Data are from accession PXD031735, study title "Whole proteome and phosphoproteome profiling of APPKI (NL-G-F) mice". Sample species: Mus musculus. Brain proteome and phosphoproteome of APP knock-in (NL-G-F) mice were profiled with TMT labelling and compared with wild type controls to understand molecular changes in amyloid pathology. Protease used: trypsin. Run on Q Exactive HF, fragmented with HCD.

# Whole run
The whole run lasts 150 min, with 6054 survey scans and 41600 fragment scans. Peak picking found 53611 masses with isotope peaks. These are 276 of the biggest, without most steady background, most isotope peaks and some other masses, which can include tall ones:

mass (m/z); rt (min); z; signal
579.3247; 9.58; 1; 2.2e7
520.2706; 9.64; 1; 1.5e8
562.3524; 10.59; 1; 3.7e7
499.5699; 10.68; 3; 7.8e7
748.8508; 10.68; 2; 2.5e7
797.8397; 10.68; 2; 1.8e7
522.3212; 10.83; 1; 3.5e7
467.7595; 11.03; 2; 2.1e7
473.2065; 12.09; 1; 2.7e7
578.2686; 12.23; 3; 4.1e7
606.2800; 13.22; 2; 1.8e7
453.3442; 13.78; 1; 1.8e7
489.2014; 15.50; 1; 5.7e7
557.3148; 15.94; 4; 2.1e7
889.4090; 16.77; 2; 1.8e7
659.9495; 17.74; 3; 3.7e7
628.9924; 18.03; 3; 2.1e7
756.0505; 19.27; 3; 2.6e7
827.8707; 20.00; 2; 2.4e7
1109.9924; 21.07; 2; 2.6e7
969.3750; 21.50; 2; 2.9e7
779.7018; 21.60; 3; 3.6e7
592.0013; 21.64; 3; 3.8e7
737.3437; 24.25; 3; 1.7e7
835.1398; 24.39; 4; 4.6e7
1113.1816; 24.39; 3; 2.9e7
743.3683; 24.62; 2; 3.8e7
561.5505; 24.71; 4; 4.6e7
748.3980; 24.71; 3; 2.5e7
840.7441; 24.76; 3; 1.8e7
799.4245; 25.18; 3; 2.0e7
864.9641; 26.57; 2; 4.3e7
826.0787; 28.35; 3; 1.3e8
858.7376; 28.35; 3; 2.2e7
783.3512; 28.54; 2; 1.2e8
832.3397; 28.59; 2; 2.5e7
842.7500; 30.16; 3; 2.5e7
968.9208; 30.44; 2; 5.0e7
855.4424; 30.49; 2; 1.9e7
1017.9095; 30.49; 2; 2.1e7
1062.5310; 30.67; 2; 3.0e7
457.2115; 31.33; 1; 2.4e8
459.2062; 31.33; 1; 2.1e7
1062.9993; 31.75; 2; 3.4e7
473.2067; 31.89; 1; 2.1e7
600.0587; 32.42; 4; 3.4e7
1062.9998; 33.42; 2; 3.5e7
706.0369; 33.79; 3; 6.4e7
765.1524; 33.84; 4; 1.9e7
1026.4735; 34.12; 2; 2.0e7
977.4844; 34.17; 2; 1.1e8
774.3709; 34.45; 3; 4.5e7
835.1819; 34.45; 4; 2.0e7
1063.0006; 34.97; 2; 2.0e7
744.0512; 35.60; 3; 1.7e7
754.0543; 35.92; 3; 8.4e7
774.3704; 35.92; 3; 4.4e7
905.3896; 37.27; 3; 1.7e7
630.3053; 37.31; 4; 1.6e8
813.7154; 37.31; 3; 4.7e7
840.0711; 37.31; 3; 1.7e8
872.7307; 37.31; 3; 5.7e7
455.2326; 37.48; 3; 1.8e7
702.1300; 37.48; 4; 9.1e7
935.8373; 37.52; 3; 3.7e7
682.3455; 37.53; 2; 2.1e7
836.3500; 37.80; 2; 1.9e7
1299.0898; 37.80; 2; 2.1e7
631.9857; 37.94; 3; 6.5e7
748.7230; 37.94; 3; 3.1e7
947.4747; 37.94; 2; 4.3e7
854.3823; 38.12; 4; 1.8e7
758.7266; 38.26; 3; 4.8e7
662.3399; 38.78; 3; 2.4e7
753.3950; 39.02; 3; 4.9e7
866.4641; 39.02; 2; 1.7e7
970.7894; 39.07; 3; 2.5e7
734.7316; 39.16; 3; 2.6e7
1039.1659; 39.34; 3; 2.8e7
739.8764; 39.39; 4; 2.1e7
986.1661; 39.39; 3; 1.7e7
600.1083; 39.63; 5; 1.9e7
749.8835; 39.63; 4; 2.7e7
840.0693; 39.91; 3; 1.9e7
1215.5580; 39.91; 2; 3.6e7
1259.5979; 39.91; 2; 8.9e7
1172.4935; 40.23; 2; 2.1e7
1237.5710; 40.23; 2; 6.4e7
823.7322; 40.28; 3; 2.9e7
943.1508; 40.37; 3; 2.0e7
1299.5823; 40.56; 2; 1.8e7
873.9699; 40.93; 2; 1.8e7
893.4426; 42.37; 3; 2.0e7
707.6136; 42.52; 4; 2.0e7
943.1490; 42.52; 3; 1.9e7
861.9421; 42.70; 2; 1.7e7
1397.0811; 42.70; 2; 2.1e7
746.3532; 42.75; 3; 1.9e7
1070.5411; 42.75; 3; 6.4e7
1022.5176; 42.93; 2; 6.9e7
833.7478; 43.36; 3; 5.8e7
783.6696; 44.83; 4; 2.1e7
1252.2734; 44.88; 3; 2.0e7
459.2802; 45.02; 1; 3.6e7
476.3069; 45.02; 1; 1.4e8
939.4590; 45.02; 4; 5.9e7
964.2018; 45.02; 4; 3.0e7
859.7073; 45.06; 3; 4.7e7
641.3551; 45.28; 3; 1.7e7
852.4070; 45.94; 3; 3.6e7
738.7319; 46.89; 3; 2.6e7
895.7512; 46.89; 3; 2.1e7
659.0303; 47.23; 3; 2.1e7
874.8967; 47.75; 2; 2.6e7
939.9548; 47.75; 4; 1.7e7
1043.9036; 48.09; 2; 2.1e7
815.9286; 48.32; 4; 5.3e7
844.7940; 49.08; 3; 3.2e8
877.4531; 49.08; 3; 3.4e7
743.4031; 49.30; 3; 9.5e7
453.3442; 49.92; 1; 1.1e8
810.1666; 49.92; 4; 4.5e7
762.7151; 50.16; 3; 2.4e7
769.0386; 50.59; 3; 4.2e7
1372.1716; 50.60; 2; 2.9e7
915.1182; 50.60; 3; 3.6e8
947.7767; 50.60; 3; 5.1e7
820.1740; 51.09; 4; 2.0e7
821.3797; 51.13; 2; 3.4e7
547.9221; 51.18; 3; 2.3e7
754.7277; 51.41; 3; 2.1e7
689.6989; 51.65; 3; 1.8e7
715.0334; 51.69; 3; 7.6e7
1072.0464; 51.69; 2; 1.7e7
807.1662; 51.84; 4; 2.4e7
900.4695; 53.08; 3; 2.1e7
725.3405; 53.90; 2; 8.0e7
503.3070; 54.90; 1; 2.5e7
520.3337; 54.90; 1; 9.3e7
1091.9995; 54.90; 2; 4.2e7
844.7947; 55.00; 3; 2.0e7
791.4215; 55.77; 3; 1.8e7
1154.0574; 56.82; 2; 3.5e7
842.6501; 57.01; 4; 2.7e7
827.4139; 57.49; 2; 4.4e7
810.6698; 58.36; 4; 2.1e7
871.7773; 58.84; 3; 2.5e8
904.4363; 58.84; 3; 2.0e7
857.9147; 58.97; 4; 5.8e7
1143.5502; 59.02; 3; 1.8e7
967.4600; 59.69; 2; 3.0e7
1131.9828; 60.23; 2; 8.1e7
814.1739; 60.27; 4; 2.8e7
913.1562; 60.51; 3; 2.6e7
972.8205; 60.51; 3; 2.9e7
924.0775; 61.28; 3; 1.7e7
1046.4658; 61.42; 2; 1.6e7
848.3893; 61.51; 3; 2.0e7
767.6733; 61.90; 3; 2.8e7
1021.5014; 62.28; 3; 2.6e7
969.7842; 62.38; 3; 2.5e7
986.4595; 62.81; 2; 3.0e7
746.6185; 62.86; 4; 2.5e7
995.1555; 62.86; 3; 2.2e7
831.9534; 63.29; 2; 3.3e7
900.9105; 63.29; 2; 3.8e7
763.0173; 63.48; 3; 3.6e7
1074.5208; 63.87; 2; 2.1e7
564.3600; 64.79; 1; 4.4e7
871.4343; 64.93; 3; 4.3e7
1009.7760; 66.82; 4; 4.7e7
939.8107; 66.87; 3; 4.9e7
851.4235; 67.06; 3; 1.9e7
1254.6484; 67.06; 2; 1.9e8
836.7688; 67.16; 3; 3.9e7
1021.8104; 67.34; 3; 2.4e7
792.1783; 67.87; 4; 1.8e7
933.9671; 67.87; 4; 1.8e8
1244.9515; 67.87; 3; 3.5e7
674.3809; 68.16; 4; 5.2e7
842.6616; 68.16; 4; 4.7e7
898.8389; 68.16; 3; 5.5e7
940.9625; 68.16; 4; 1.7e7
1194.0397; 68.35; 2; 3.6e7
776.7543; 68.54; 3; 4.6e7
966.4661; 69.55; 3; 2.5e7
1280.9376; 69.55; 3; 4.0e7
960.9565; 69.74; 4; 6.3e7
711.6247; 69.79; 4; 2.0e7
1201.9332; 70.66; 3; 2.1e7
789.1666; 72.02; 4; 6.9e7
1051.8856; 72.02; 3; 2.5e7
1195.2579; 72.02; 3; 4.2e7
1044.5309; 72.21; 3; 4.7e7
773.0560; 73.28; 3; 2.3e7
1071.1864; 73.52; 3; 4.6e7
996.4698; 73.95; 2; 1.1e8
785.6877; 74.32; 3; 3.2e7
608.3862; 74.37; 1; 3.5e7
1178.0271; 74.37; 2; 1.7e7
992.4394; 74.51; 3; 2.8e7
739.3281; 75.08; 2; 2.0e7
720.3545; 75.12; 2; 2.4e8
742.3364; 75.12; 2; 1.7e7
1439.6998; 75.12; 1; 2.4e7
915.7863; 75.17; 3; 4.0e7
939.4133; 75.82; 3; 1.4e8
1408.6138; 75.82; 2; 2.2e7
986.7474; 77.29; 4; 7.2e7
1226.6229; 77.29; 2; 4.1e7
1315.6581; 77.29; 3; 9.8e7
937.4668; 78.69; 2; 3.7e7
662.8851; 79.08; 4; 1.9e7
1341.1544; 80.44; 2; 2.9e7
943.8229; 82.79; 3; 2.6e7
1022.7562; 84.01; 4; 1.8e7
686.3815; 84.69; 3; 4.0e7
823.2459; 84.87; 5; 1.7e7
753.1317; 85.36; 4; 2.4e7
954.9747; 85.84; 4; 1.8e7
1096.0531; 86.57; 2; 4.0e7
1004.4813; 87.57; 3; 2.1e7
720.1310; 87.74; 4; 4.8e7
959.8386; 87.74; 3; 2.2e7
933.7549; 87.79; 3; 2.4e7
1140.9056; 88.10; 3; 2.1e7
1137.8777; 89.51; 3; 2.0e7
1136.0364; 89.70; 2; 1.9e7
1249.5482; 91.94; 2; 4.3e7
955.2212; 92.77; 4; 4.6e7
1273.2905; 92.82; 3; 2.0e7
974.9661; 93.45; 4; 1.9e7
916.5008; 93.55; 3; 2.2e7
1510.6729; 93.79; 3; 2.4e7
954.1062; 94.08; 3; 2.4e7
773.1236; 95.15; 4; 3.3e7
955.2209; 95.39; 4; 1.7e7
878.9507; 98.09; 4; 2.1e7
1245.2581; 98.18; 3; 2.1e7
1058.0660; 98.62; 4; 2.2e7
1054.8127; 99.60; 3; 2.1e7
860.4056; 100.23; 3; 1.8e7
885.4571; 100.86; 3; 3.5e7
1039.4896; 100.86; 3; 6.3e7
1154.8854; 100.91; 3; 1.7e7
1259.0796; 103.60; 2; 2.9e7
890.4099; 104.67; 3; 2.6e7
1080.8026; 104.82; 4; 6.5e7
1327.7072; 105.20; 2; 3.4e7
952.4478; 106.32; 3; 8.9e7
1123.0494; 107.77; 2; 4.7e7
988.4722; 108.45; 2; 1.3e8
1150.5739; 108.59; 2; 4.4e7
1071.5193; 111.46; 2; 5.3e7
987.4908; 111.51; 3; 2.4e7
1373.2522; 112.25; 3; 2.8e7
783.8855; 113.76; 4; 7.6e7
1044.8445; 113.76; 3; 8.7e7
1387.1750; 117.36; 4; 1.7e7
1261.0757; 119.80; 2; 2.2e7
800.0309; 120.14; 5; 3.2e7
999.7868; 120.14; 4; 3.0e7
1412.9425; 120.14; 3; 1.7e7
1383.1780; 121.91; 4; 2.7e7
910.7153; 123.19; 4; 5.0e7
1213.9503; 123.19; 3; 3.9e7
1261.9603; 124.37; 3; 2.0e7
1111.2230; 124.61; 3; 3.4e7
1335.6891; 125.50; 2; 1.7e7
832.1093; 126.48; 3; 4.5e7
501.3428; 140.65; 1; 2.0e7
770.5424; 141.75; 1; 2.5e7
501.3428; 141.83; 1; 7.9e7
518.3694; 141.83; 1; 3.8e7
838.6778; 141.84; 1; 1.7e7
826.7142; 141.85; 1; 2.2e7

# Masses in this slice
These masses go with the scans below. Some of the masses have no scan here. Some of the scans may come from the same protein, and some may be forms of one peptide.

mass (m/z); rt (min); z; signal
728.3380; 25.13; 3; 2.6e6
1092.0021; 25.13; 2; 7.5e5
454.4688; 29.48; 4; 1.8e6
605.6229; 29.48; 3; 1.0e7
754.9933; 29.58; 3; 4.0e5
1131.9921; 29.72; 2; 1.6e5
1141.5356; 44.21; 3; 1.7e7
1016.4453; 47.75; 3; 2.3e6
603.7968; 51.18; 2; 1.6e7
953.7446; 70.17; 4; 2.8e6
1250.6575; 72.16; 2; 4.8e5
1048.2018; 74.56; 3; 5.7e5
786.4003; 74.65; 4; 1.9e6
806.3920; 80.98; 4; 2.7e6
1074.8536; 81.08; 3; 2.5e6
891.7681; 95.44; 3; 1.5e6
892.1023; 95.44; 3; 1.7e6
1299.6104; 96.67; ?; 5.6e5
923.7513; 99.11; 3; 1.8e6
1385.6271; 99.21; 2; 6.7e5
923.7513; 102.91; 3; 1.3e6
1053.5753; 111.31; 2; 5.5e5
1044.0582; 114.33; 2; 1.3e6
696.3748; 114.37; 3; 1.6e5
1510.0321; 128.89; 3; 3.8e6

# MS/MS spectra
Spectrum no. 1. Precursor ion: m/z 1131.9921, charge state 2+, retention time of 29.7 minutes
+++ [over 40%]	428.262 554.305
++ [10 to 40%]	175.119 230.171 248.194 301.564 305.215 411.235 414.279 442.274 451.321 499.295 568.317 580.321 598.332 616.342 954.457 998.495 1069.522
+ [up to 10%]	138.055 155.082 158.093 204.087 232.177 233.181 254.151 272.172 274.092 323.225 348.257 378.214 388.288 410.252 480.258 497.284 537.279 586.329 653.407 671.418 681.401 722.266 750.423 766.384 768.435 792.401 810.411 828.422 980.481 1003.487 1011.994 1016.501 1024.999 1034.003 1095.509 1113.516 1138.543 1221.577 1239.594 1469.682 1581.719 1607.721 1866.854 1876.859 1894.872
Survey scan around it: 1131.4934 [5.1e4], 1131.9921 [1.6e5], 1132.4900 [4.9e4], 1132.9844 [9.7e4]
Likeliest peptide: (tmtpro)-HGSLS(ph)ADDSTPDTS(ph)PGVR
Conf.: more likely than not
Next best: (tmtpro)-HGS(ph)LSADDSTPDTS(ph)PGVR, less likely
The peaks do not settle the modification site.
Protein: C2 calcium-dependent domain-containing protein 4C (C2cd4c, Q5HZI2)
Fragment ions under the best match:
155.082,internal-PG
158.093,y1-NH3+
175.119,y1+
254.151,internal-PGV
305.215,cleaved tag
410.252,y4-H2O+
411.235,y4-NH3+
414.279,a1+
428.262,y4+
442.274,b1+
497.284,y5-H3PO4+
499.295,b2+
568.317,b3-H2O+
586.329,b3+
598.332,y6-H3PO4+
681.401,b4-H2O+
768.435,b5-H3PO4+
810.411,y8-H3PO4+
998.495,y10-H3PO4+
1069.522,b8-H3PO4+
1113.516,y11-H3PO4+
1469.682,b12-H3PO4+

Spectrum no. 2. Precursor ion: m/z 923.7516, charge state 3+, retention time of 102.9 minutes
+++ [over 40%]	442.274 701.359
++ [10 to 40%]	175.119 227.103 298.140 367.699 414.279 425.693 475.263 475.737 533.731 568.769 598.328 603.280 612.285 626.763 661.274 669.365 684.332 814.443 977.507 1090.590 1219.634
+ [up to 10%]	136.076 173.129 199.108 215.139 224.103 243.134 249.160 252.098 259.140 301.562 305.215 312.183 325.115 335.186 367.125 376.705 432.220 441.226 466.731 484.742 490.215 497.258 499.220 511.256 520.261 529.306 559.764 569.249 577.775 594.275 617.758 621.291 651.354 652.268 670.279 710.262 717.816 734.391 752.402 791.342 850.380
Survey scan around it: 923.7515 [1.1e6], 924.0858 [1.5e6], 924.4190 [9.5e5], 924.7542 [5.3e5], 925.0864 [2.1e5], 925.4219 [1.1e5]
Likeliest peptide: (tmtpro)-HSS(ph)AT(ph)ESADSIEIYIPEAQTR
Conf.: highly likely
Protein: Disks large-associated protein 3 (Dlgap3, Q6PFD5)
Fragment ions:
136.076,immonium Y
175.119,y1+
199.108,internal-PE-CO
215.139,internal-IE-CO
227.103,internal-PE
243.134,internal-IE
259.140,y2-NH3+
298.140,internal-PEA
305.215,cleaved tag
335.186,b4-H3PO4++
414.279,a1+
425.693,b5-H3PO4++
442.274,b1+
475.263,y4+
490.215,b6-H3PO4++
529.306,b2+
533.731,b7-H3PO4++
569.249,b8-H3PO4++
598.328,b3-H3PO4+
626.763,b9-H3PO4++
669.365,b4-H3PO4+
670.279,b10-H3PO4++
684.332,y6-NH3+
701.359,y6+
710.262,b10-H2O++
791.342,b12-H3PO4++
814.443,y7+
850.380,b5-H3PO4+
977.507,y8+
1090.590,y9+
1219.634,y10+

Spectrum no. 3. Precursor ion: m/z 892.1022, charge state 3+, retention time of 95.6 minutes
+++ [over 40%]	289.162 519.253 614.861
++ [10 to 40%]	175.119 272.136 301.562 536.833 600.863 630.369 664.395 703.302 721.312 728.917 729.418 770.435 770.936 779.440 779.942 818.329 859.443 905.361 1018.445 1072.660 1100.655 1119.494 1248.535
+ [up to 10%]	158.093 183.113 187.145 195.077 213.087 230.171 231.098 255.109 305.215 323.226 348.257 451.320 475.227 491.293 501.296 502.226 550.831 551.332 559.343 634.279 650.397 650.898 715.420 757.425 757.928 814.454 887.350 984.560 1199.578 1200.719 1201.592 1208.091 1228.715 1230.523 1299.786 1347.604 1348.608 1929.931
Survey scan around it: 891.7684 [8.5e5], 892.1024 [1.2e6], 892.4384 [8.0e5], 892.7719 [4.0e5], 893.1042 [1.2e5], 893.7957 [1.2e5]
Likeliest peptide: (tmtpro)-WRPSIGVQVETISDS(ph)DTENR picked at isotope +1
Conf.: highly likely
Next best: (tmtpro)-WRPSIGVQVETIS(ph)DSDTENR picked at isotope +1, less likely
The peaks do not settle the modification site.
Protein: Disks large-associated protein 3 (Dlgap3, Q6PFD5)
Fragment ions under the best match:
158.093,y1-NH3+
175.119,y1+
213.087,internal-ET-H2O
231.098,internal-ET
272.136,y2-NH3+
289.162,y2+
305.215,cleaved tag
491.293,b1+
501.296,b6++
502.226,y4-NH3+
519.253,y4+
550.831,b7++
551.332,b7++ iso1
614.861,b8++
630.369,b2-NH3+
634.279,y5+
664.395,b9++
703.302,y6-H3PO4+
728.917,b10++
729.418,b10++ iso1
770.435,b11-H2O++
770.936,b11-H2O++ iso1
779.440,b11++
779.942,b11++ iso1
814.454,b4-NH3+
818.329,y7-H3PO4+
905.361,y8-H3PO4+
984.560,b6-NH3+
1018.445,y9-H3PO4+
1072.660,a7+
1100.655,b7+
1119.494,y10-H3PO4+
1200.719,a8+
1228.715,b8+
1248.535,y11-H3PO4+
1347.604,y12-H3PO4+
1348.608,y12-H3PO4+ iso1

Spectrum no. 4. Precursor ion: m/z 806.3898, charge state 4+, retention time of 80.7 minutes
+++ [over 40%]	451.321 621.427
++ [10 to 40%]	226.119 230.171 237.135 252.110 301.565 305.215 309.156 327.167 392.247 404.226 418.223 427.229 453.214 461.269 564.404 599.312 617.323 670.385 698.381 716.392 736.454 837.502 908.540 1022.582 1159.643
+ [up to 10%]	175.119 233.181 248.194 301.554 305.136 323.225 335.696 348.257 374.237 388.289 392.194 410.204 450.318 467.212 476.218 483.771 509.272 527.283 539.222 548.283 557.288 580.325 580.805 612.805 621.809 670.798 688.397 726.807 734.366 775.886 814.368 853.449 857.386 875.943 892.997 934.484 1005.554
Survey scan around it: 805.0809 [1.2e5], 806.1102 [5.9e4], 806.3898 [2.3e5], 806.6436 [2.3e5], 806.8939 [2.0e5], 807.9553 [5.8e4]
Likeliest peptide: (tmtpro)-SS(ph)SS(ph)VHLM(ox)EPQTTVVHNATDGIK(tmtpro)
Conf.: less likely
Next best: (tmtpro)-SS(ph)S(ph)SVHLM(ox)EPQTTVVHNATDGIK(tmtpro), less likely; (tmtpro)-SSS(ph)S(ph)VHLM(ox)EPQTTVVHNATDGIK(tmtpro), less likely; (tmtpro)-S(ph)SSS(ph)VHLM(ox)EPQTTVVHNATDGIK(tmtpro), less likely
The peaks do not settle the modification site.
Protein: Calcium/calmodulin-dependent protein kinase II gamma (Camk2g, A0A286YCB8)
Fragment ions under the best match:
226.119,internal-PQ
237.135,internal-VH
252.110,internal-HN
305.215,cleaved tag
309.156,internal-PQT-H2O
327.167,internal-PQT
392.247,b1+
451.321,y1+
461.269,b2-H3PO4+
476.218,b6-H3PO4++
527.283,internal-PQTTV
564.404,y2+
580.325,y8++
621.427,y3+
670.385,y10-H2O++
670.798,b9-H3PO4++
736.454,y4+
814.368,b5-H3PO4+
837.502,y5+
892.997,y14++
908.540,y6+
1005.554,y7-NH3+
1022.582,y7+
1159.643,y8+

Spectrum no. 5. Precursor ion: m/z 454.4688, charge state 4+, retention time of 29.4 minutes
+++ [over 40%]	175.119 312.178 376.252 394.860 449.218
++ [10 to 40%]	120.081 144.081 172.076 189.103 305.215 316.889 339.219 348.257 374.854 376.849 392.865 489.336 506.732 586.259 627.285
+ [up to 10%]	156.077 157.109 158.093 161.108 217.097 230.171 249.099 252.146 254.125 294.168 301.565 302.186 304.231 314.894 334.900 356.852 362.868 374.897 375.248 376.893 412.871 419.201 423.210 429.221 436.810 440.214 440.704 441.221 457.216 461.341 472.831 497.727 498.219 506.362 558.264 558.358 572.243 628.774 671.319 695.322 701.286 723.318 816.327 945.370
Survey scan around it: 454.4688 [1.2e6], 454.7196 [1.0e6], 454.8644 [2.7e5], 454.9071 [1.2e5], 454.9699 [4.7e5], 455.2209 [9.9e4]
Likeliest peptide: (tmtpro)-ALS(ph)FDNRGEEHR
Conf.: almost certain
Protein: Protein kinase C epsilon type (Prkce, P16054)
Fragment ions:
120.081,immonium F
157.109,y1-H2O+
158.093,y1-NH3+
175.119,y1+
294.168,y2-H2O+
305.215,cleaved tag
312.178,y2+
348.257,a1+
376.252,b1+
423.210,y3-H2O+
440.214,y7-H2O++
440.704,y7-NH3++
441.221,y3+
449.218,y7++
457.216,internal-NRGE
461.341,a2+
489.336,b2+
497.727,y8-H2O++
498.219,y8-NH3++
506.732,y8++
558.358,b3-H3PO4+
627.285,y5+
671.319,y11-H3PO4++

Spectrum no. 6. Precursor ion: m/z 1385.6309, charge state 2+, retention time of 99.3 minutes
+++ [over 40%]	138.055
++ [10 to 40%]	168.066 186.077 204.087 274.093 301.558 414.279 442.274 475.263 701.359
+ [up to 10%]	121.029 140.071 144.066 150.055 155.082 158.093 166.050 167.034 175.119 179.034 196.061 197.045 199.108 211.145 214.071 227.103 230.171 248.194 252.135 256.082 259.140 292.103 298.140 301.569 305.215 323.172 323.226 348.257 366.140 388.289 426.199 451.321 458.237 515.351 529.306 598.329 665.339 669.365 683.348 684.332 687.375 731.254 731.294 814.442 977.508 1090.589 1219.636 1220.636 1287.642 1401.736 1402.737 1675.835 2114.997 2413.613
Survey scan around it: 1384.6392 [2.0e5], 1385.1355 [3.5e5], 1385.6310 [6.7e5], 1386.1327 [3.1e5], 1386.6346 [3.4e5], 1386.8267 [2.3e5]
Likeliest peptide: (tmtpro)-HSSAT(ph)ESADS(ph)IEIYIPEAQTR picked at isotope +1
Conf.: less likely
Next best: (tmtpro)-HSSATES(ph)ADS(ph)IEIYIPEAQTR picked at isotope +1, less likely; (tmtpro)-HSSAT(ph)ES(ph)ADSIEIYIPEAQTR picked at isotope +1, less likely; (tmtpro)-HSS(ph)ATESADS(ph)IEIYIPEAQTR picked at isotope +1, less likely
The peaks do not settle the modification site.
Protein: Disks large-associated protein 3 (Dlgap3, Q6PFD5)
Fragment ions under the best match:
158.093,y1-NH3+
175.119,y1+
259.140,y2-NH3+
298.140,internal-PEA
305.215,cleaved tag
414.279,a1+
426.199,internal-PEAQ
442.274,b1+
458.237,y4-NH3+
475.263,y4+
529.306,b2+
598.329,b3-H2O+
669.365,b4-H2O+
683.348,y6-H2O+
684.332,y6-NH3+
687.375,b4+
701.359,y6+
814.442,y7+
977.508,y8+
1090.589,y9+
1219.636,y10+
1220.636,y10+ iso1
1401.736,y12-H3PO4+
1402.737,y12-H3PO4+ iso1

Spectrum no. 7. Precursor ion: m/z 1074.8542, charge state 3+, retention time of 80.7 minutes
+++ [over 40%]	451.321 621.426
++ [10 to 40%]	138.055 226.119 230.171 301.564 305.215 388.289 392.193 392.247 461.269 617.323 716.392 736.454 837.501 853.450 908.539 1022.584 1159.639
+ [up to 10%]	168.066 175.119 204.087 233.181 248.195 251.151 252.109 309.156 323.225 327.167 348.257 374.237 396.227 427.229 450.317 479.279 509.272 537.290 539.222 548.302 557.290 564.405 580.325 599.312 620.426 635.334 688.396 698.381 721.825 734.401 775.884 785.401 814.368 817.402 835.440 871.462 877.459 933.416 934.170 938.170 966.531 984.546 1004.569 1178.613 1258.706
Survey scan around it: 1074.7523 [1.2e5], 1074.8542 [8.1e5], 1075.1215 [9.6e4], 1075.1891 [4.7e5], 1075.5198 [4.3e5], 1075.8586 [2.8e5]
Likeliest peptide: (tmtpro)-SSS(ph)SVHLM(ox)EPQT(ph)TVVHNATDGIK(tmtpro)
Conf.: about even
Next best: (tmtpro)-SSS(ph)SVHLM(ox)EPQTT(ph)VVHNATDGIK(tmtpro), less likely; (tmtpro)-SSSS(ph)VHLM(ox)EPQT(ph)TVVHNATDGIK(tmtpro), less likely; (tmtpro)-SSSS(ph)VHLM(ox)EPQTT(ph)VVHNATDGIK(tmtpro), less likely
The peaks do not settle the modification site.
Protein: Calcium/calmodulin-dependent protein kinase II gamma (Camk2g, A0A286YCB8)
Fragment ions under the best match:
226.119,internal-PQ
251.151,internal-HL
252.109,internal-HN
305.215,cleaved tag
392.247,b1+
451.321,y1+
461.269,b2-H2O+
479.279,b2+
548.302,b3-H3PO4+
564.405,y2+
580.325,y8++
621.426,y3+
635.334,b4-H3PO4+
734.401,b5-H3PO4+
736.454,y4+
814.368,b5-H2O+
837.501,y5+
871.462,b6-H3PO4+
908.539,y6+
984.546,b7-H3PO4+
1004.569,y7-H2O+
1022.584,y7+
1159.639,y8+
1258.706,y9+

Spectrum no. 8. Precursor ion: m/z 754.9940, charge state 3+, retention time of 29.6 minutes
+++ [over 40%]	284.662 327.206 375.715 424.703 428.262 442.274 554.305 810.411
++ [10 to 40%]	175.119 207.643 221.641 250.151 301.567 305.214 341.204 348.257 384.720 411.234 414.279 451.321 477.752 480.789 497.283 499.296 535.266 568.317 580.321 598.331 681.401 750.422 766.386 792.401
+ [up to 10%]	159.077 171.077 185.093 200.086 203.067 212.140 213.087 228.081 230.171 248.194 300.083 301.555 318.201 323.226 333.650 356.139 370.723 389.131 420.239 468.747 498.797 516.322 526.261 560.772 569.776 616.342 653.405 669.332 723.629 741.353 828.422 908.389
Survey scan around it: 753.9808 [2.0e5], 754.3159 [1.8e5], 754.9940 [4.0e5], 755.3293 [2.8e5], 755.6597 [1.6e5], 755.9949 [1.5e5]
Likeliest peptide: (tmtpro)-HGS(ph)LSADDSTPDTS(ph)PGVR
Conf.: almost certain
Protein: C2 calcium-dependent domain-containing protein 4C (C2cd4c, Q5HZI2)
Fragment ions:
159.077,internal-SA
175.119,y1+
185.093,internal-PD-CO
203.067,internal-DS
213.087,internal-PD
221.641,b1++
250.151,b2++
284.662,b3-H3PO4++
305.214,cleaved tag
333.650,b3++
341.204,b4-H3PO4++
384.720,b5-H3PO4++
389.131,internal-SADD
411.234,y4-NH3+
414.279,a1+
420.239,b6-H3PO4++
424.703,b5-H2O++
428.262,y4+
442.274,b1+
477.752,b7-H3PO4++
497.283,y5-H3PO4+
499.296,b2+
535.266,b8-H3PO4++
568.317,b3-H3PO4+
598.331,y6-H3PO4+
681.401,b4-H3PO4+
810.411,y8-H3PO4+
908.389,y8+

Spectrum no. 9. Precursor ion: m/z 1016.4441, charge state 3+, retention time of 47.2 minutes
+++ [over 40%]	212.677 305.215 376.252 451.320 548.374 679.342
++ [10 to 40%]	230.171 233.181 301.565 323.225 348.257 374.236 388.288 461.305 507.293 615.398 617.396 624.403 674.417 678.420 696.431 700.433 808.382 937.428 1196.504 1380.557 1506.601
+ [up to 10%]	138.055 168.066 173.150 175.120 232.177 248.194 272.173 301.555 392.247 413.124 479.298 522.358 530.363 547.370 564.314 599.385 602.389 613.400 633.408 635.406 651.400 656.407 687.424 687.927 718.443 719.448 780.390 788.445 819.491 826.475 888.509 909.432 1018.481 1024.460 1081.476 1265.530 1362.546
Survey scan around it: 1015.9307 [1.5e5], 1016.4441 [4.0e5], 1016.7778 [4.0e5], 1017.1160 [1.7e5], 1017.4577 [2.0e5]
Likeliest peptide: (tmtpro)-AMGDEESGDS(ph)DGS(ph)PK(tmtpro)TS(ph)PK(tmtpro)
Conf.: about even
Next best: (tmtpro)-AMGDEESGDS(ph)DGS(ph)PK(tmtpro)T(ph)SPK(tmtpro), less likely
The peaks do not settle the modification site.
Protein: Disks large-associated protein 3 (Dlgap3, Q6PFD5)
Fragment ions under the best match:
305.215,cleaved tag
348.257,a1+
376.252,b1+
451.320,y1+
479.298,a2+
507.293,b2+
530.363,y2-H2O+
548.374,y2+
564.314,b3+
617.396,y3-H3PO4+
624.403,y6-H3PO4++
679.342,b4+
718.443,y4-H3PO4+
780.390,a5+
808.382,b5+
909.432,a6+
937.428,b6+
1024.460,b7+
1081.476,b8+
1196.504,b9+
1265.530,b10-H3PO4+
1380.557,b11-H3PO4+

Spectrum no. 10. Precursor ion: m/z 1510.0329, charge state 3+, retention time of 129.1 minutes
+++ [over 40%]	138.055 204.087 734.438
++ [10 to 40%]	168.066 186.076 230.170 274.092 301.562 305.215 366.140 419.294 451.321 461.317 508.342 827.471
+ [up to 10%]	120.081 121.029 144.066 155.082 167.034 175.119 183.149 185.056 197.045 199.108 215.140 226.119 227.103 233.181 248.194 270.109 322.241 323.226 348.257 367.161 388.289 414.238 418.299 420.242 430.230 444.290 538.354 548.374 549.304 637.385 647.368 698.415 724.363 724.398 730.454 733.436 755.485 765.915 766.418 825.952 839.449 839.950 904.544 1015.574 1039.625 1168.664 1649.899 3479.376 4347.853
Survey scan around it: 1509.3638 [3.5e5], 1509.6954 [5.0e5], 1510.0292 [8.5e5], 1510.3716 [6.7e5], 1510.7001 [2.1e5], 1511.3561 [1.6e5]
Likeliest peptide: (tmtpro)-RPPGDVLETFNFLENADDS(ph)DEEENDM(ox)IEGIPEGK(tmtpro) picked at isotope +2
Conf.: more likely than not
Next best: (tmtpro)-RPPGDVLETFNFLENADDS(ph)DEEEN(deam)DM(ox)IEGIPEGK(tmtpro) picked at isotope +1, less likely; (tmtpro)-RPPGDVLETFNFLEN(deam)ADDS(ph)DEEENDM(ox)IEGIPEGK(tmtpro) picked at isotope +1, less likely
The 1 Da shift has two readings: isotope or deamidation.
Protein: Striatin-3 (Strn3, Q9ERG2)
Fragment ions under the best match:
120.081,immonium F
270.109,internal-PGD
305.215,cleaved tag
367.161,internal-PPGD
414.238,b5++
451.321,y1+
461.317,b1+
508.342,y2+
637.385,y3+
734.438,y4+
765.915,b11++
766.418,b11++ iso1
827.471,b5+
839.449,b12++
839.950,b12++ iso1
904.544,y6+
1015.574,y7-H2O+
1039.625,b7+
1168.664,b8+

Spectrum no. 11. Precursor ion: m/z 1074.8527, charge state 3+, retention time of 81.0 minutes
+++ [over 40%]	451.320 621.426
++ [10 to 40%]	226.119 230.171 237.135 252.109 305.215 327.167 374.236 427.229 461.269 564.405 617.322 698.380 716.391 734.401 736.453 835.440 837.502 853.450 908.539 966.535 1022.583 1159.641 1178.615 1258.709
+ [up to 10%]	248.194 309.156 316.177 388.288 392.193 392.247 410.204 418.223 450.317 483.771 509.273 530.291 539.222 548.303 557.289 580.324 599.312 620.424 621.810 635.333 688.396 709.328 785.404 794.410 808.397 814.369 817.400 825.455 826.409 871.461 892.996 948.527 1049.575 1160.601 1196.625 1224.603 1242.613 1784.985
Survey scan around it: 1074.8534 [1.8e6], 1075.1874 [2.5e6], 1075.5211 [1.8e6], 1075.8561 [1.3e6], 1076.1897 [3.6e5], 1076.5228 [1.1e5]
Likeliest peptide: (tmtpro)-SS(ph)SSVHLM(ox)EPQT(ph)TVVHNATDGIK(tmtpro)
Conf.: less likely
Next best: (tmtpro)-SSS(ph)SVHLM(ox)EPQT(ph)TVVHNATDGIK(tmtpro), less likely; (tmtpro)-SS(ph)SSVHLM(ox)EPQTT(ph)VVHNATDGIK(tmtpro), less likely; (tmtpro)-SSS(ph)SVHLM(ox)EPQTT(ph)VVHNATDGIK(tmtpro), less likely
The peaks do not settle the modification site.
Protein: Calcium/calmodulin-dependent protein kinase II gamma (Camk2g, A0A286YCB8), if the peptide is right
Fragment ions under the best match:
226.119,internal-PQ
237.135,internal-VH
252.109,internal-HN
305.215,cleaved tag
392.247,b1+
451.320,y1+
461.269,b2-H3PO4+
548.303,b3-H3PO4+
564.405,y2+
580.324,y8++
621.426,y3+
635.333,b4-H3PO4+
734.401,b5-H3PO4+
736.453,y4+
814.369,b5-H2O+
837.502,y5+
871.461,b6-H3PO4+
908.539,y6+
1022.583,y7+
1159.641,y8+
1258.709,y9+

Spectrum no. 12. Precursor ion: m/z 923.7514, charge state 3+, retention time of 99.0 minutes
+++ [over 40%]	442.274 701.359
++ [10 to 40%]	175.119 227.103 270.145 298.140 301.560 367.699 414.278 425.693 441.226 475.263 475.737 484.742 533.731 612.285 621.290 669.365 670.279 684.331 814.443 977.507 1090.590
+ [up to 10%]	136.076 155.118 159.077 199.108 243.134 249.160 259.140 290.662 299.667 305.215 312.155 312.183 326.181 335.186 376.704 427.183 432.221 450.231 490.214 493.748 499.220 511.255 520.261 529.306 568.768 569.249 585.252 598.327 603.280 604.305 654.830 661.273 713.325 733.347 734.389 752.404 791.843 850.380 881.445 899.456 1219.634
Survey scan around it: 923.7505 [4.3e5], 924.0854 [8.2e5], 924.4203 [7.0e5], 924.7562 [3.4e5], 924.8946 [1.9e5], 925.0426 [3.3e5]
The same precursor as scan 2, but 4 min earlier. A modification may sit on another residue here, which would move the fragments between the two sites. Recurring here: that scan's b2+, y1+, y4+, y6+, y7+, y8+, y9+ and y10+.
Likeliest peptide: (tmtpro)-HSS(ph)ATES(ph)ADSIEIYIPEAQTR
Conf.: more likely than not
Next best: (tmtpro)-HSS(ph)AT(ph)ESADSIEIYIPEAQTR, less likely; (tmtpro)-HSS(ph)ATESADS(ph)IEIYIPEAQTR, less likely
The peaks do not settle the modification site.
Protein: Disks large-associated protein 3 (Dlgap3, Q6PFD5)
Fragment ions under the best match:
136.076,immonium Y
175.119,y1+
199.108,internal-PE-CO
227.103,internal-PE
243.134,internal-IE
259.140,y2-NH3+
298.140,internal-PEA
299.667,b3-H3PO4++
305.215,cleaved tag
335.186,b4-H3PO4++
414.278,a1+
425.693,b5-H2O++
442.274,b1+
450.231,b6-H3PO4++
475.263,y4+
490.214,b6-H2O++
499.220,b6++
529.306,b2+
533.731,b7-H3PO4++
569.249,b8-H3PO4++
598.327,b3-H3PO4+
604.305,y5+
669.365,b4-H3PO4+
670.279,b10-H3PO4++
684.331,y6-NH3+
701.359,y6+
814.443,y7+
850.380,b5-H2O+
899.456,b6-H3PO4+
977.507,y8+
1090.590,y9+
1219.634,y10+

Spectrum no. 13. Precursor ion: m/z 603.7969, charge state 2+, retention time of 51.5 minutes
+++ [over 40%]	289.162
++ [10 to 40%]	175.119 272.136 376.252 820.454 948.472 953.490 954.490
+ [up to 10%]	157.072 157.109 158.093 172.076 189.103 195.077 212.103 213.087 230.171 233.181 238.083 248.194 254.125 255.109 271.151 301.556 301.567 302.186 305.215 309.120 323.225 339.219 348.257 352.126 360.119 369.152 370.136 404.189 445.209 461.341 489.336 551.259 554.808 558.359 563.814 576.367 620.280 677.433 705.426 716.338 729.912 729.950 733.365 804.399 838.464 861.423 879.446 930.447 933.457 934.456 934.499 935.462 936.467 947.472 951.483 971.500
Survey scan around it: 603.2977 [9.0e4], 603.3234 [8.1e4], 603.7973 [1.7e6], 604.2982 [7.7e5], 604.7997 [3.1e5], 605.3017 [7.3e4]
Compared with scan 5, the neutral mass is about 608.27 Da lighter. Shared peaks include scan 5's b1+, b2+ and y1+.
Likeliest peptide: (tmtpro)-ALS(ph)FDNR
Conf.: almost certain
Protein: Protein kinase C epsilon type (Prkce, P16054)
Fragment ions:
157.109,y1-H2O+
158.093,y1-NH3+
175.119,y1+
271.151,y2-H2O+
272.136,y2-NH3+
289.162,y2+
305.215,cleaved tag
348.257,a1+
376.252,b1+
404.189,y3+
461.341,a2+
489.336,b2+
551.259,y4+
554.808,parent-H3PO4++
558.359,b3-H3PO4+
620.280,y5-H3PO4+
705.426,b4-H3PO4+
733.365,y6-H3PO4+
820.454,b5-H3PO4+
934.499,b6-H3PO4+

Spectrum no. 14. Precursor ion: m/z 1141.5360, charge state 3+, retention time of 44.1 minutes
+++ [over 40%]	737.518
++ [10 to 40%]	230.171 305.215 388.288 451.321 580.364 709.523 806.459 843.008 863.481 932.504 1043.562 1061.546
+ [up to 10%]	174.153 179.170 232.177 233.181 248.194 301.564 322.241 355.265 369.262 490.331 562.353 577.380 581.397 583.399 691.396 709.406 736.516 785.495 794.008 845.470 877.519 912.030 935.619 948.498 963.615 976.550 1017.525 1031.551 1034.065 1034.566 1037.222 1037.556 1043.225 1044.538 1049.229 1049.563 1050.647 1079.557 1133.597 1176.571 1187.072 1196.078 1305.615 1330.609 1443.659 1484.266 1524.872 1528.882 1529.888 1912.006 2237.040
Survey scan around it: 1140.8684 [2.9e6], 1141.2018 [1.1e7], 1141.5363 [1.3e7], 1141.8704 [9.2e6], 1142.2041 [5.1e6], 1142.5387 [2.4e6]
Likeliest peptide: unknown

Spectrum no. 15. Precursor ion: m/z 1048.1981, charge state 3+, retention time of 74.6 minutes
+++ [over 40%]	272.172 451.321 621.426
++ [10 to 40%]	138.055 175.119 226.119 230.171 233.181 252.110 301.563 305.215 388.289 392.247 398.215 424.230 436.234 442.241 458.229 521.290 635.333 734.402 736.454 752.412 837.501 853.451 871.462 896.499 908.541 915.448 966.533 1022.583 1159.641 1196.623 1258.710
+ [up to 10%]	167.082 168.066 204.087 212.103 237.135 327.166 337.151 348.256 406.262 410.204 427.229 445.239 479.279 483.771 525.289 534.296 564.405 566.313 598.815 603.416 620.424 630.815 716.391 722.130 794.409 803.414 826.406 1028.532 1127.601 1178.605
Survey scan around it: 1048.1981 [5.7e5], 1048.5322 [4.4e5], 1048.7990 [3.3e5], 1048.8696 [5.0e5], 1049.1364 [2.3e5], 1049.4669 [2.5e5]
Likeliest peptide: (tmtpro)-SSSS(ph)VHLM(ox)EPQTTVVHNATDGIK(tmtpro)
Conf.: highly likely
Protein: Calcium/calmodulin-dependent protein kinase II gamma (Camk2g, A0A286YCB8)
Fragment ions:
226.119,internal-PQ
237.135,internal-VH
252.110,internal-HN
305.215,cleaved tag
327.166,internal-PQT
392.247,b1+
436.234,b6-H3PO4++
451.321,y1+
479.279,b2+
564.405,y2+
566.313,b3+
603.416,y3-H2O+
621.426,y3+
630.815,b9-H3PO4++
635.333,b4-H3PO4+
734.402,b5-H3PO4+
736.454,y4+
837.501,y5+
871.462,b6-H3PO4+
908.541,y6+
1022.583,y7+
1159.641,y8+
1258.710,y9+

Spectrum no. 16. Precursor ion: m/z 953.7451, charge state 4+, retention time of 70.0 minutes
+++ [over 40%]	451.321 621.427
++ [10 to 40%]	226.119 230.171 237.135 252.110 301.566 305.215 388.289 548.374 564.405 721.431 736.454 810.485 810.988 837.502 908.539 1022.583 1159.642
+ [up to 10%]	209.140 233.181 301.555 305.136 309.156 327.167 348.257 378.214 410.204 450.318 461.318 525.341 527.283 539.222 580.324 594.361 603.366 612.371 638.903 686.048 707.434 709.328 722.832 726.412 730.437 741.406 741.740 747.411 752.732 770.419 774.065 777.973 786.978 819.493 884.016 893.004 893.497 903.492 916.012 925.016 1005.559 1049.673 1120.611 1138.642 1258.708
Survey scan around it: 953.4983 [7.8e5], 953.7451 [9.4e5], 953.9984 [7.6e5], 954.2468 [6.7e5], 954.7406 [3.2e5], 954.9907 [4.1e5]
Likeliest peptide: (tmtpro)-RK(tmtpro)SS(ph)SSVHLM(ox)EPQT(ph)TVVHNATDGIK(tmtpro) picked at isotope +1
Conf.: less likely
Next best: (tmtpro)-RK(tmtpro)SS(ph)SSVHLM(ox)EPQTT(ph)VVHNATDGIK(tmtpro) picked at isotope +1, less likely; (tmtpro)-RK(tmtpro)S(ph)SSSVHLM(ox)EPQT(ph)TVVHNATDGIK(tmtpro) picked at isotope +1, less likely; (tmtpro)-RK(tmtpro)S(ph)SSSVHLM(ox)EPQTT(ph)VVHNATDGIK(tmtpro) picked at isotope +1, less likely
The peaks do not settle the modification site.
Protein: Calcium/calmodulin-dependent protein kinase II gamma (Camk2g, A0A286YCB8)
Fragment ions under the best match:
209.140,internal-VH-CO
226.119,internal-PQ
237.135,internal-VH
252.110,internal-HN
305.215,cleaved tag
451.321,y1+
461.318,b1+
525.341,b4-H3PO4++
564.405,y2+
580.324,y8++
612.371,b6-H3PO4++
621.427,y3+
730.437,b8-H3PO4++
736.454,y4+
770.419,b8-H2O++
786.978,b9-H3PO4++
819.493,y5-H2O+
837.502,y5+
908.539,y6+
925.016,b11-H3PO4++
1005.559,y7-NH3+
1022.583,y7+
1049.673,b4-H3PO4+
1159.642,y8+
1258.708,y9+

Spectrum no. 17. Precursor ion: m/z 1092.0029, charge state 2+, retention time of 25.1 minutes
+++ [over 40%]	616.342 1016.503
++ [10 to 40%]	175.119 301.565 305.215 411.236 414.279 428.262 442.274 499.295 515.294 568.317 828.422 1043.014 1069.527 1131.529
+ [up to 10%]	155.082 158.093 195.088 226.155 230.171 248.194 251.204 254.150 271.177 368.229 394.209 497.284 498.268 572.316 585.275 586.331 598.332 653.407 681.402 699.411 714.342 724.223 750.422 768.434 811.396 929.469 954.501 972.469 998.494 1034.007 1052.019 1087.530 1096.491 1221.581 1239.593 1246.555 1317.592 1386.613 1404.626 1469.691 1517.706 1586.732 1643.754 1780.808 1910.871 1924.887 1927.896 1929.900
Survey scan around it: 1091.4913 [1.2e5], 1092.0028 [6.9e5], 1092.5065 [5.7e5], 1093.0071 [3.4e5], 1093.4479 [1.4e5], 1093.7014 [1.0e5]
Against scan 8, the neutral mass is about 79.97 Da lighter. Shared peaks include scan 8's b1+, b2+, y1+ and y4+. Moved by the same mass: that scan's y8+ to 828.422.
Likeliest peptide: (tmtpro)-HGSLS(ph)ADDSTPDTSPGVR
Conf.: about even
Next best: (tmtpro)-HGS(ph)LSADDSTPDTSPGVR, about even
The peaks do not settle the modification site.
Protein: C2 calcium-dependent domain-containing protein 4C (C2cd4c, Q5HZI2)
Fragment ions under the best match:
155.082,internal-PG
158.093,y1-NH3+
175.119,y1+
254.150,internal-PGV
305.215,cleaved tag
411.236,y4-NH3+
414.279,a1+
428.262,y4+
442.274,b1+
497.284,y5-H2O+
498.268,y5-NH3+
499.295,b2+
515.294,y5+
568.317,b3-H2O+
586.331,b3+
598.332,y6-H2O+
616.342,y6+
681.402,b4-H2O+
699.411,b4+
714.342,y7-NH3+
768.434,b5-H3PO4+
811.396,y8-NH3+
828.422,y8+
929.469,y9+
954.501,b7-H3PO4+
998.494,y10-H2O+
1016.503,y10+
1043.014,parent-H3PO4++
1069.527,b8-H3PO4+
1131.529,y11+
1246.555,y12+
1317.592,y13+
1386.613,y14-H3PO4+
1469.691,b12-H3PO4+
1586.732,y16-H3PO4+
1643.754,y17-H3PO4+

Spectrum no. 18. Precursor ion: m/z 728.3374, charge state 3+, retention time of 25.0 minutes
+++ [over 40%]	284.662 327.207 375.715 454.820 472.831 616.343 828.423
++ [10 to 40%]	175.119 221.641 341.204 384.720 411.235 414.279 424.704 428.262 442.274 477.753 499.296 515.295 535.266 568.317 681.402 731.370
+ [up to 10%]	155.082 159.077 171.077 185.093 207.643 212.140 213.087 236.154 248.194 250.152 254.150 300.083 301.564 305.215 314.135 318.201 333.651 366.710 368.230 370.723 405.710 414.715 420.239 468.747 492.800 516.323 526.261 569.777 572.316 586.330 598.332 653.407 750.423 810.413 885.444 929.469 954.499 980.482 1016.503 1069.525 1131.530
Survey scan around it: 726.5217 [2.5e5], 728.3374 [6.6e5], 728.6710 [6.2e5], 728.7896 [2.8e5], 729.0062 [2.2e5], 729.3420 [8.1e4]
Compared with scan 8, the neutral mass is about 79.97 Da lighter. Recurring here: that scan's b1+, b1++, b2+, b2++, b3++, y1+ and y4+. Shifted by that mass: scan 8's y8+ to 828.423.
Likeliest peptide: (tmtpro)-HGS(ph)LSADDSTPDTSPGVR
Conf.: almost certain
Protein: C2 calcium-dependent domain-containing protein 4C (C2cd4c, Q5HZI2)
Fragment ions:
155.082,internal-PG
159.077,internal-SA
175.119,y1+
185.093,internal-SP
213.087,internal-PD
221.641,b1++
250.152,b2++
254.150,internal-PGV
284.662,b3-H3PO4++
305.215,cleaved tag
314.135,internal-TPD
333.651,b3++
341.204,b4-H3PO4++
384.720,b5-H3PO4++
405.710,y8-H2O++
411.235,y4-NH3+
414.279,a1+
414.715,y8++
420.239,b6-H3PO4++
424.704,b5-H2O++
428.262,y4+
442.274,b1+
477.753,b7-H3PO4++
499.296,b2+
515.295,y5+
535.266,b8-H3PO4++
568.317,b3-H3PO4+
598.332,y6-H2O+
616.343,y6+
681.402,b4-H3PO4+
731.370,y7+
810.413,y8-H2O+
828.423,y8+
929.469,y9+
954.499,b7-H3PO4+
1016.503,y10+
1069.525,b8-H3PO4+
1131.530,y11+

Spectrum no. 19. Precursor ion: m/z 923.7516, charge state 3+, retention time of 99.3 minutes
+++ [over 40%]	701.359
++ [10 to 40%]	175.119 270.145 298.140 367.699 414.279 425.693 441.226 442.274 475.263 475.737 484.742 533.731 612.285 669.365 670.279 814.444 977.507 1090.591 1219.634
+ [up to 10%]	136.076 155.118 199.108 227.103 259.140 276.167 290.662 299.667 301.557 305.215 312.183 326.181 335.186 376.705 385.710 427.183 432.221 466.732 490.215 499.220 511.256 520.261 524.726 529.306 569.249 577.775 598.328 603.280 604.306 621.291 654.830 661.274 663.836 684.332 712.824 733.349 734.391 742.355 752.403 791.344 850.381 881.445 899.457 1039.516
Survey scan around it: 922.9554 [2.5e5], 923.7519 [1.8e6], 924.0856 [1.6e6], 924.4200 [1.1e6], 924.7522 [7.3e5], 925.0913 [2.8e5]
The same precursor as scan 2, but 4 min earlier. A modification may sit on another residue here, which would move the fragments between the two sites. Recurring here: scan 2's b2+, y1+, y4+, y6+, y7+, y8+, y9+ and y10+.
Likeliest peptide: (tmtpro)-HSS(ph)ATES(ph)ADSIEIYIPEAQTR
Conf.: more likely than not
Next best: (tmtpro)-HSS(ph)AT(ph)ESADSIEIYIPEAQTR, less likely
The peaks do not settle the modification site.
Protein: Disks large-associated protein 3 (Dlgap3, Q6PFD5)
Fragment ions under the best match:
136.076,immonium Y
175.119,y1+
199.108,internal-PE-CO
227.103,internal-PE
259.140,y2-NH3+
276.167,y2+
298.140,internal-PEA
299.667,b3-H3PO4++
305.215,cleaved tag
335.186,b4-H3PO4++
385.710,b5-H3PO4++
414.279,a1+
425.693,b5-H2O++
442.274,b1+
475.263,y4+
490.215,b6-H2O++
499.220,b6++
529.306,b2+
533.731,b7-H3PO4++
569.249,b8-H3PO4++
598.328,b3-H3PO4+
604.306,y5+
669.365,b4-H3PO4+
670.279,b10-H3PO4++
684.332,y6-NH3+
701.359,y6+
791.344,b12-H3PO4++
814.444,y7+
850.381,b5-H2O+
899.457,b6-H3PO4+
977.507,y8+
1090.591,y9+
1219.634,y10+

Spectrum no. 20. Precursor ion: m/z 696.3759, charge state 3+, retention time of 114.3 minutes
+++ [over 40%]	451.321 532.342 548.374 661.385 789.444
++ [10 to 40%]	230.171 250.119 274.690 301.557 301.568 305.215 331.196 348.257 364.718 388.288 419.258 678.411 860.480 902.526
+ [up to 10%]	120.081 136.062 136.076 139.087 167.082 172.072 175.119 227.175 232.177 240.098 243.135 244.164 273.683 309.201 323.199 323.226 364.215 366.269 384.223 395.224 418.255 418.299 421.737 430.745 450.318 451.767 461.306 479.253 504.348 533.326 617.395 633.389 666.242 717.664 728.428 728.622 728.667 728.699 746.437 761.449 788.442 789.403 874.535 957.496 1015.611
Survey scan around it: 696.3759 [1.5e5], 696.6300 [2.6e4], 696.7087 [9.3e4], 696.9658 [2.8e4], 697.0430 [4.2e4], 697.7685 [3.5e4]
Likeliest peptide: (tmtpro)-NLEQILNGGES(ph)PK(tmtpro)
Conf.: almost certain
Protein: Striatin-3 (Strn3, Q9ERG2)
Fragment ions:
172.072,internal-NG
227.175,internal-IL
243.135,internal-LE
274.690,y2++
305.215,cleaved tag
309.201,y3-H3PO4++
419.258,b1+
430.745,y6-H3PO4++
451.321,y1+
504.348,a2+
532.342,b2+
548.374,y2+
617.395,y3-H3PO4+
633.389,a3+
661.385,b3+
746.437,y4-H3PO4+
761.449,a4+
789.444,b4+
860.480,y6-H3PO4+
874.535,a5+
902.526,b5+
1015.611,b6+

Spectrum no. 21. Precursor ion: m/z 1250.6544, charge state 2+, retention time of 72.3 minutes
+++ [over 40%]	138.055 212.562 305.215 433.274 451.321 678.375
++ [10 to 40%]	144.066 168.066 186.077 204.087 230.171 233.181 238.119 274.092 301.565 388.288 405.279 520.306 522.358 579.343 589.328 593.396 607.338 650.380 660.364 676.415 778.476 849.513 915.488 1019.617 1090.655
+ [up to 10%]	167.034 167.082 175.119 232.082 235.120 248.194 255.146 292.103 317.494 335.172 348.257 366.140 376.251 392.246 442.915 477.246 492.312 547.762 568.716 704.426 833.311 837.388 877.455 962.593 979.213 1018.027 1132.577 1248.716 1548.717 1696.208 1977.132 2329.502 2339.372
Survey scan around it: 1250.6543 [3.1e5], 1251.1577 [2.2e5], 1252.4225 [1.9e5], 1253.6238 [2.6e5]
Likeliest peptide: (tmtpro)-QSSAPAS(ph)PAASAAGLAGQAAK(tmtpro)
Conf.: almost certain
Protein: Calcium/calmodulin-dependent protein kinase II gamma (Camk2g, A0A286YCB8)
Fragment ions:
305.215,cleaved tag
405.279,a1+
433.274,b1+
451.321,y1+
492.312,a2+
520.306,b2+
522.358,y2+
579.343,a3+
589.328,b3-H2O+
593.396,y3+
607.338,b3+
650.380,a4+
660.364,b4-H2O+
678.375,b4+
704.426,y4-NH3+
778.476,y5+
849.513,y6+
915.488,b7-H3PO4+
962.593,y7+
1019.617,y8+
1090.655,y9+
1248.716,y11+

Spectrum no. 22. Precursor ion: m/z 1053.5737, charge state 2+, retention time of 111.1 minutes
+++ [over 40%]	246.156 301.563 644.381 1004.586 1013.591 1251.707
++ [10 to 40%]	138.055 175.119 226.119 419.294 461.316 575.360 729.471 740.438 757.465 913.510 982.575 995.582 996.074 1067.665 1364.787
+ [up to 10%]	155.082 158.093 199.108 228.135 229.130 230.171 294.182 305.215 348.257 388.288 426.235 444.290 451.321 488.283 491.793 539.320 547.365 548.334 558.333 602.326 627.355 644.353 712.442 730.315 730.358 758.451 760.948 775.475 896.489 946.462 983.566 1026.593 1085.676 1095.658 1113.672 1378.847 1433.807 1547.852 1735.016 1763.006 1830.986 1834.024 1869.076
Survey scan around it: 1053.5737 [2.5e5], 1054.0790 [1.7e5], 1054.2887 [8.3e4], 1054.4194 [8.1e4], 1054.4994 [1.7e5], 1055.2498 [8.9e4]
Likeliest peptide: (tmtpro)-RNS(ph)LPQIPTLNLEAR
Conf.: almost certain
Protein: Protein-tyrosine kinase 2-beta (Ptk2b, Q9QVP9)
Fragment ions:
158.093,y1-NH3+
175.119,y1+
199.108,internal-PT
226.119,internal-PQ
228.135,internal-LN
229.130,y2-NH3+
246.156,y2+
305.215,cleaved tag
426.235,internal-PTLN
461.316,b1+
488.283,y4+
539.320,internal-PTLNL
547.365,a2+
548.334,b7-H3PO4++
558.333,b2-NH3+
575.360,b2+
602.326,y5+
644.381,b3-H3PO4+
757.465,b4-H3PO4+
760.948,b11-H3PO4++
896.489,y8-NH3+
913.510,y8+
982.575,b6-H3PO4+
1004.586,parent-H3PO4++
1026.593,y9+
1095.658,b7-H3PO4+
1251.707,y11+
1364.787,y12+
1433.807,y13-H3PO4+
1547.852,y14-H3PO4+
1763.006,b13-H3PO4+

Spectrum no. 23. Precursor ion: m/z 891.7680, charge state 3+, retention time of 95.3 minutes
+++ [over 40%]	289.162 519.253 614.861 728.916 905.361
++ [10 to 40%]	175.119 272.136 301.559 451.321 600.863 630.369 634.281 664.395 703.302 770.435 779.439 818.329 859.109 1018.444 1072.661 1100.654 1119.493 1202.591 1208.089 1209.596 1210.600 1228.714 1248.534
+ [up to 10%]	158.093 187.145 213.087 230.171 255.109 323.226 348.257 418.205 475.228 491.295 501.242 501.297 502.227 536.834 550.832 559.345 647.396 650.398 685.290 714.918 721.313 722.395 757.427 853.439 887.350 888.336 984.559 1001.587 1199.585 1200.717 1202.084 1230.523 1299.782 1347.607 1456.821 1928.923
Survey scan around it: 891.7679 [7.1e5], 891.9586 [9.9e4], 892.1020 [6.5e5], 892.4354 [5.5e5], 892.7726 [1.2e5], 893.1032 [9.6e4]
Likeliest peptide: (tmtpro)-WRPSIGVQVETISDS(ph)DTENR
Conf.: highly likely
Next best: (tmtpro)-WRPSIGVQVETIS(ph)DSDTENR, less likely
The peaks do not settle the modification site.
Protein: Disks large-associated protein 3 (Dlgap3, Q6PFD5)
Fragment ions under the best match:
158.093,y1-NH3+
175.119,y1+
272.136,y2-NH3+
289.162,y2+
418.205,y3+
491.295,b1+
501.242,y4-H2O+
501.297,b6++
502.227,y4-NH3+
519.253,y4+
550.832,b7++
614.861,b8++
630.369,b2-NH3+
634.281,y5+
647.396,b2+
664.395,b9++
703.302,y6-H3PO4+
728.916,b10++
770.435,b11-H2O++
779.439,b11++
818.329,y7-H3PO4+
859.109,parent-H3PO4+++
905.361,y8-H3PO4+
984.559,b6-NH3+
1001.587,b6+
1018.444,y9-H3PO4+
1072.661,a7+
1100.654,b7+
1119.493,y10-H3PO4+
1200.717,a8+
1228.714,b8+
1248.534,y11-H3PO4+
1347.607,y12-H3PO4+
1456.821,b10+
1928.923,y18-H3PO4+

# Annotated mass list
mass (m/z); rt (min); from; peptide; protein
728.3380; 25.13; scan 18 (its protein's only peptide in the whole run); (tmtpro)-HGS(ph)LSADDSTPDTSPGVR; C2cd4c (rests on one peptide)
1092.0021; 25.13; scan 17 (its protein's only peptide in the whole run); (tmtpro)-HGSLS(ph)ADDSTPDTSPGVR (site uncertain); C2cd4c (rests on one peptide)
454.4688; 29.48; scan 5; (tmtpro)-ALS(ph)FDNRGEEHR; Prkce
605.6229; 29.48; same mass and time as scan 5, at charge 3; (tmtpro)-ALS(ph)FDNRGEEHR; Prkce
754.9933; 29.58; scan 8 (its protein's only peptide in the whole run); (tmtpro)-HGS(ph)LSADDSTPDTS(ph)PGVR; C2cd4c (rests on one peptide)
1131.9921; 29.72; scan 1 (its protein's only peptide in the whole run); (tmtpro)-HGSLS(ph)ADDSTPDTS(ph)PGVR (site uncertain); C2cd4c (rests on one peptide)
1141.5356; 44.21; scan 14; not assigned; -
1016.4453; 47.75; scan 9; (tmtpro)-AMGDEESGDS(ph)DGS(ph)PK(tmtpro)TS(ph)PK(tmtpro) (site uncertain); Dlgap3
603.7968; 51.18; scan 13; (tmtpro)-ALS(ph)FDNR; Prkce
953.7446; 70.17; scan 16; (tmtpro)-RK(tmtpro)SS(ph)SSVHLM(ox)EPQT(ph)TVVHNATDGIK(tmtpro) picked at isotope +1 (site uncertain); Camk2g
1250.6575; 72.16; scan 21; (tmtpro)-QSSAPAS(ph)PAASAAGLAGQAAK(tmtpro); Camk2g
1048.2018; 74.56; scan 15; (tmtpro)-SSSS(ph)VHLM(ox)EPQTTVVHNATDGIK(tmtpro); Camk2g
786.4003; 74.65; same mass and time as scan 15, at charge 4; (tmtpro)-SSSS(ph)VHLM(ox)EPQTTVVHNATDGIK(tmtpro); Camk2g
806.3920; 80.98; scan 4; (tmtpro)-SS(ph)SS(ph)VHLM(ox)EPQTTVVHNATDGIK(tmtpro) (site uncertain); Camk2g
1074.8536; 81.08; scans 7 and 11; (tmtpro)-SSS(ph)SVHLM(ox)EPQT(ph)TVVHNATDGIK(tmtpro) (site uncertain); Camk2g
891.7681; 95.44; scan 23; (tmtpro)-WRPSIGVQVETISDS(ph)DTENR (site uncertain); Dlgap3
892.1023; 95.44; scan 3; (tmtpro)-WRPSIGVQVETISDS(ph)DTENR picked at isotope +1 (site uncertain); Dlgap3
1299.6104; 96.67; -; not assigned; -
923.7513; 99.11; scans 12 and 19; (tmtpro)-HSS(ph)ATES(ph)ADSIEIYIPEAQTR (site uncertain); Dlgap3
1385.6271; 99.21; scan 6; (tmtpro)-HSSAT(ph)ESADS(ph)IEIYIPEAQTR picked at isotope +1 (site uncertain); Dlgap3
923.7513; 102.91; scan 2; (tmtpro)-HSS(ph)AT(ph)ESADSIEIYIPEAQTR; Dlgap3
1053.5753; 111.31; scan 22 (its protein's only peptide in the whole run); (tmtpro)-RNS(ph)LPQIPTLNLEAR; Ptk2b (rests on one peptide)
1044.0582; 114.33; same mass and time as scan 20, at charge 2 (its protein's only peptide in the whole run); (tmtpro)-NLEQILNGGES(ph)PK(tmtpro); Strn3 (rests on one peptide)
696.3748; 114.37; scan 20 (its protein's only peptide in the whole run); (tmtpro)-NLEQILNGGES(ph)PK(tmtpro); Strn3 (rests on one peptide)
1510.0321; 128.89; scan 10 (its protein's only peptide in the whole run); (tmtpro)-RPPGDVLETFNFLENADDS(ph)DEEENDM(ox)IEGIPEGK(tmtpro) picked at isotope +2 (uncertain); Strn3 (rests on one peptide)

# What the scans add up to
- Scans 2, 3, 6, 9, 12, 19 and 23: 3 peptides of Disks large-associated protein 3 (Dlgap3, Q6PFD5). These scans cover residues 398-416, 629-648 and 956-976 of its 977 residues.
- Scans 4, 7, 15, 16 and 21: 3 peptides of Calcium/calmodulin-dependent protein kinase II gamma (Camk2g, A0A286YCB8). These scans cover residues 125-145 and 159-183 of its 224 residues. Scan 11 may belong here too.
- Scans 5 and 13: 2 peptides of Protein kinase C epsilon type (Prkce, P16054). These scans cover residues 366-377 of its 737 residues.
- Scans 10 and 20: 2 peptides of Striatin-3 (Strn3, Q9ERG2). These scans cover residues 219-231 and 239-272 of its 796 residues.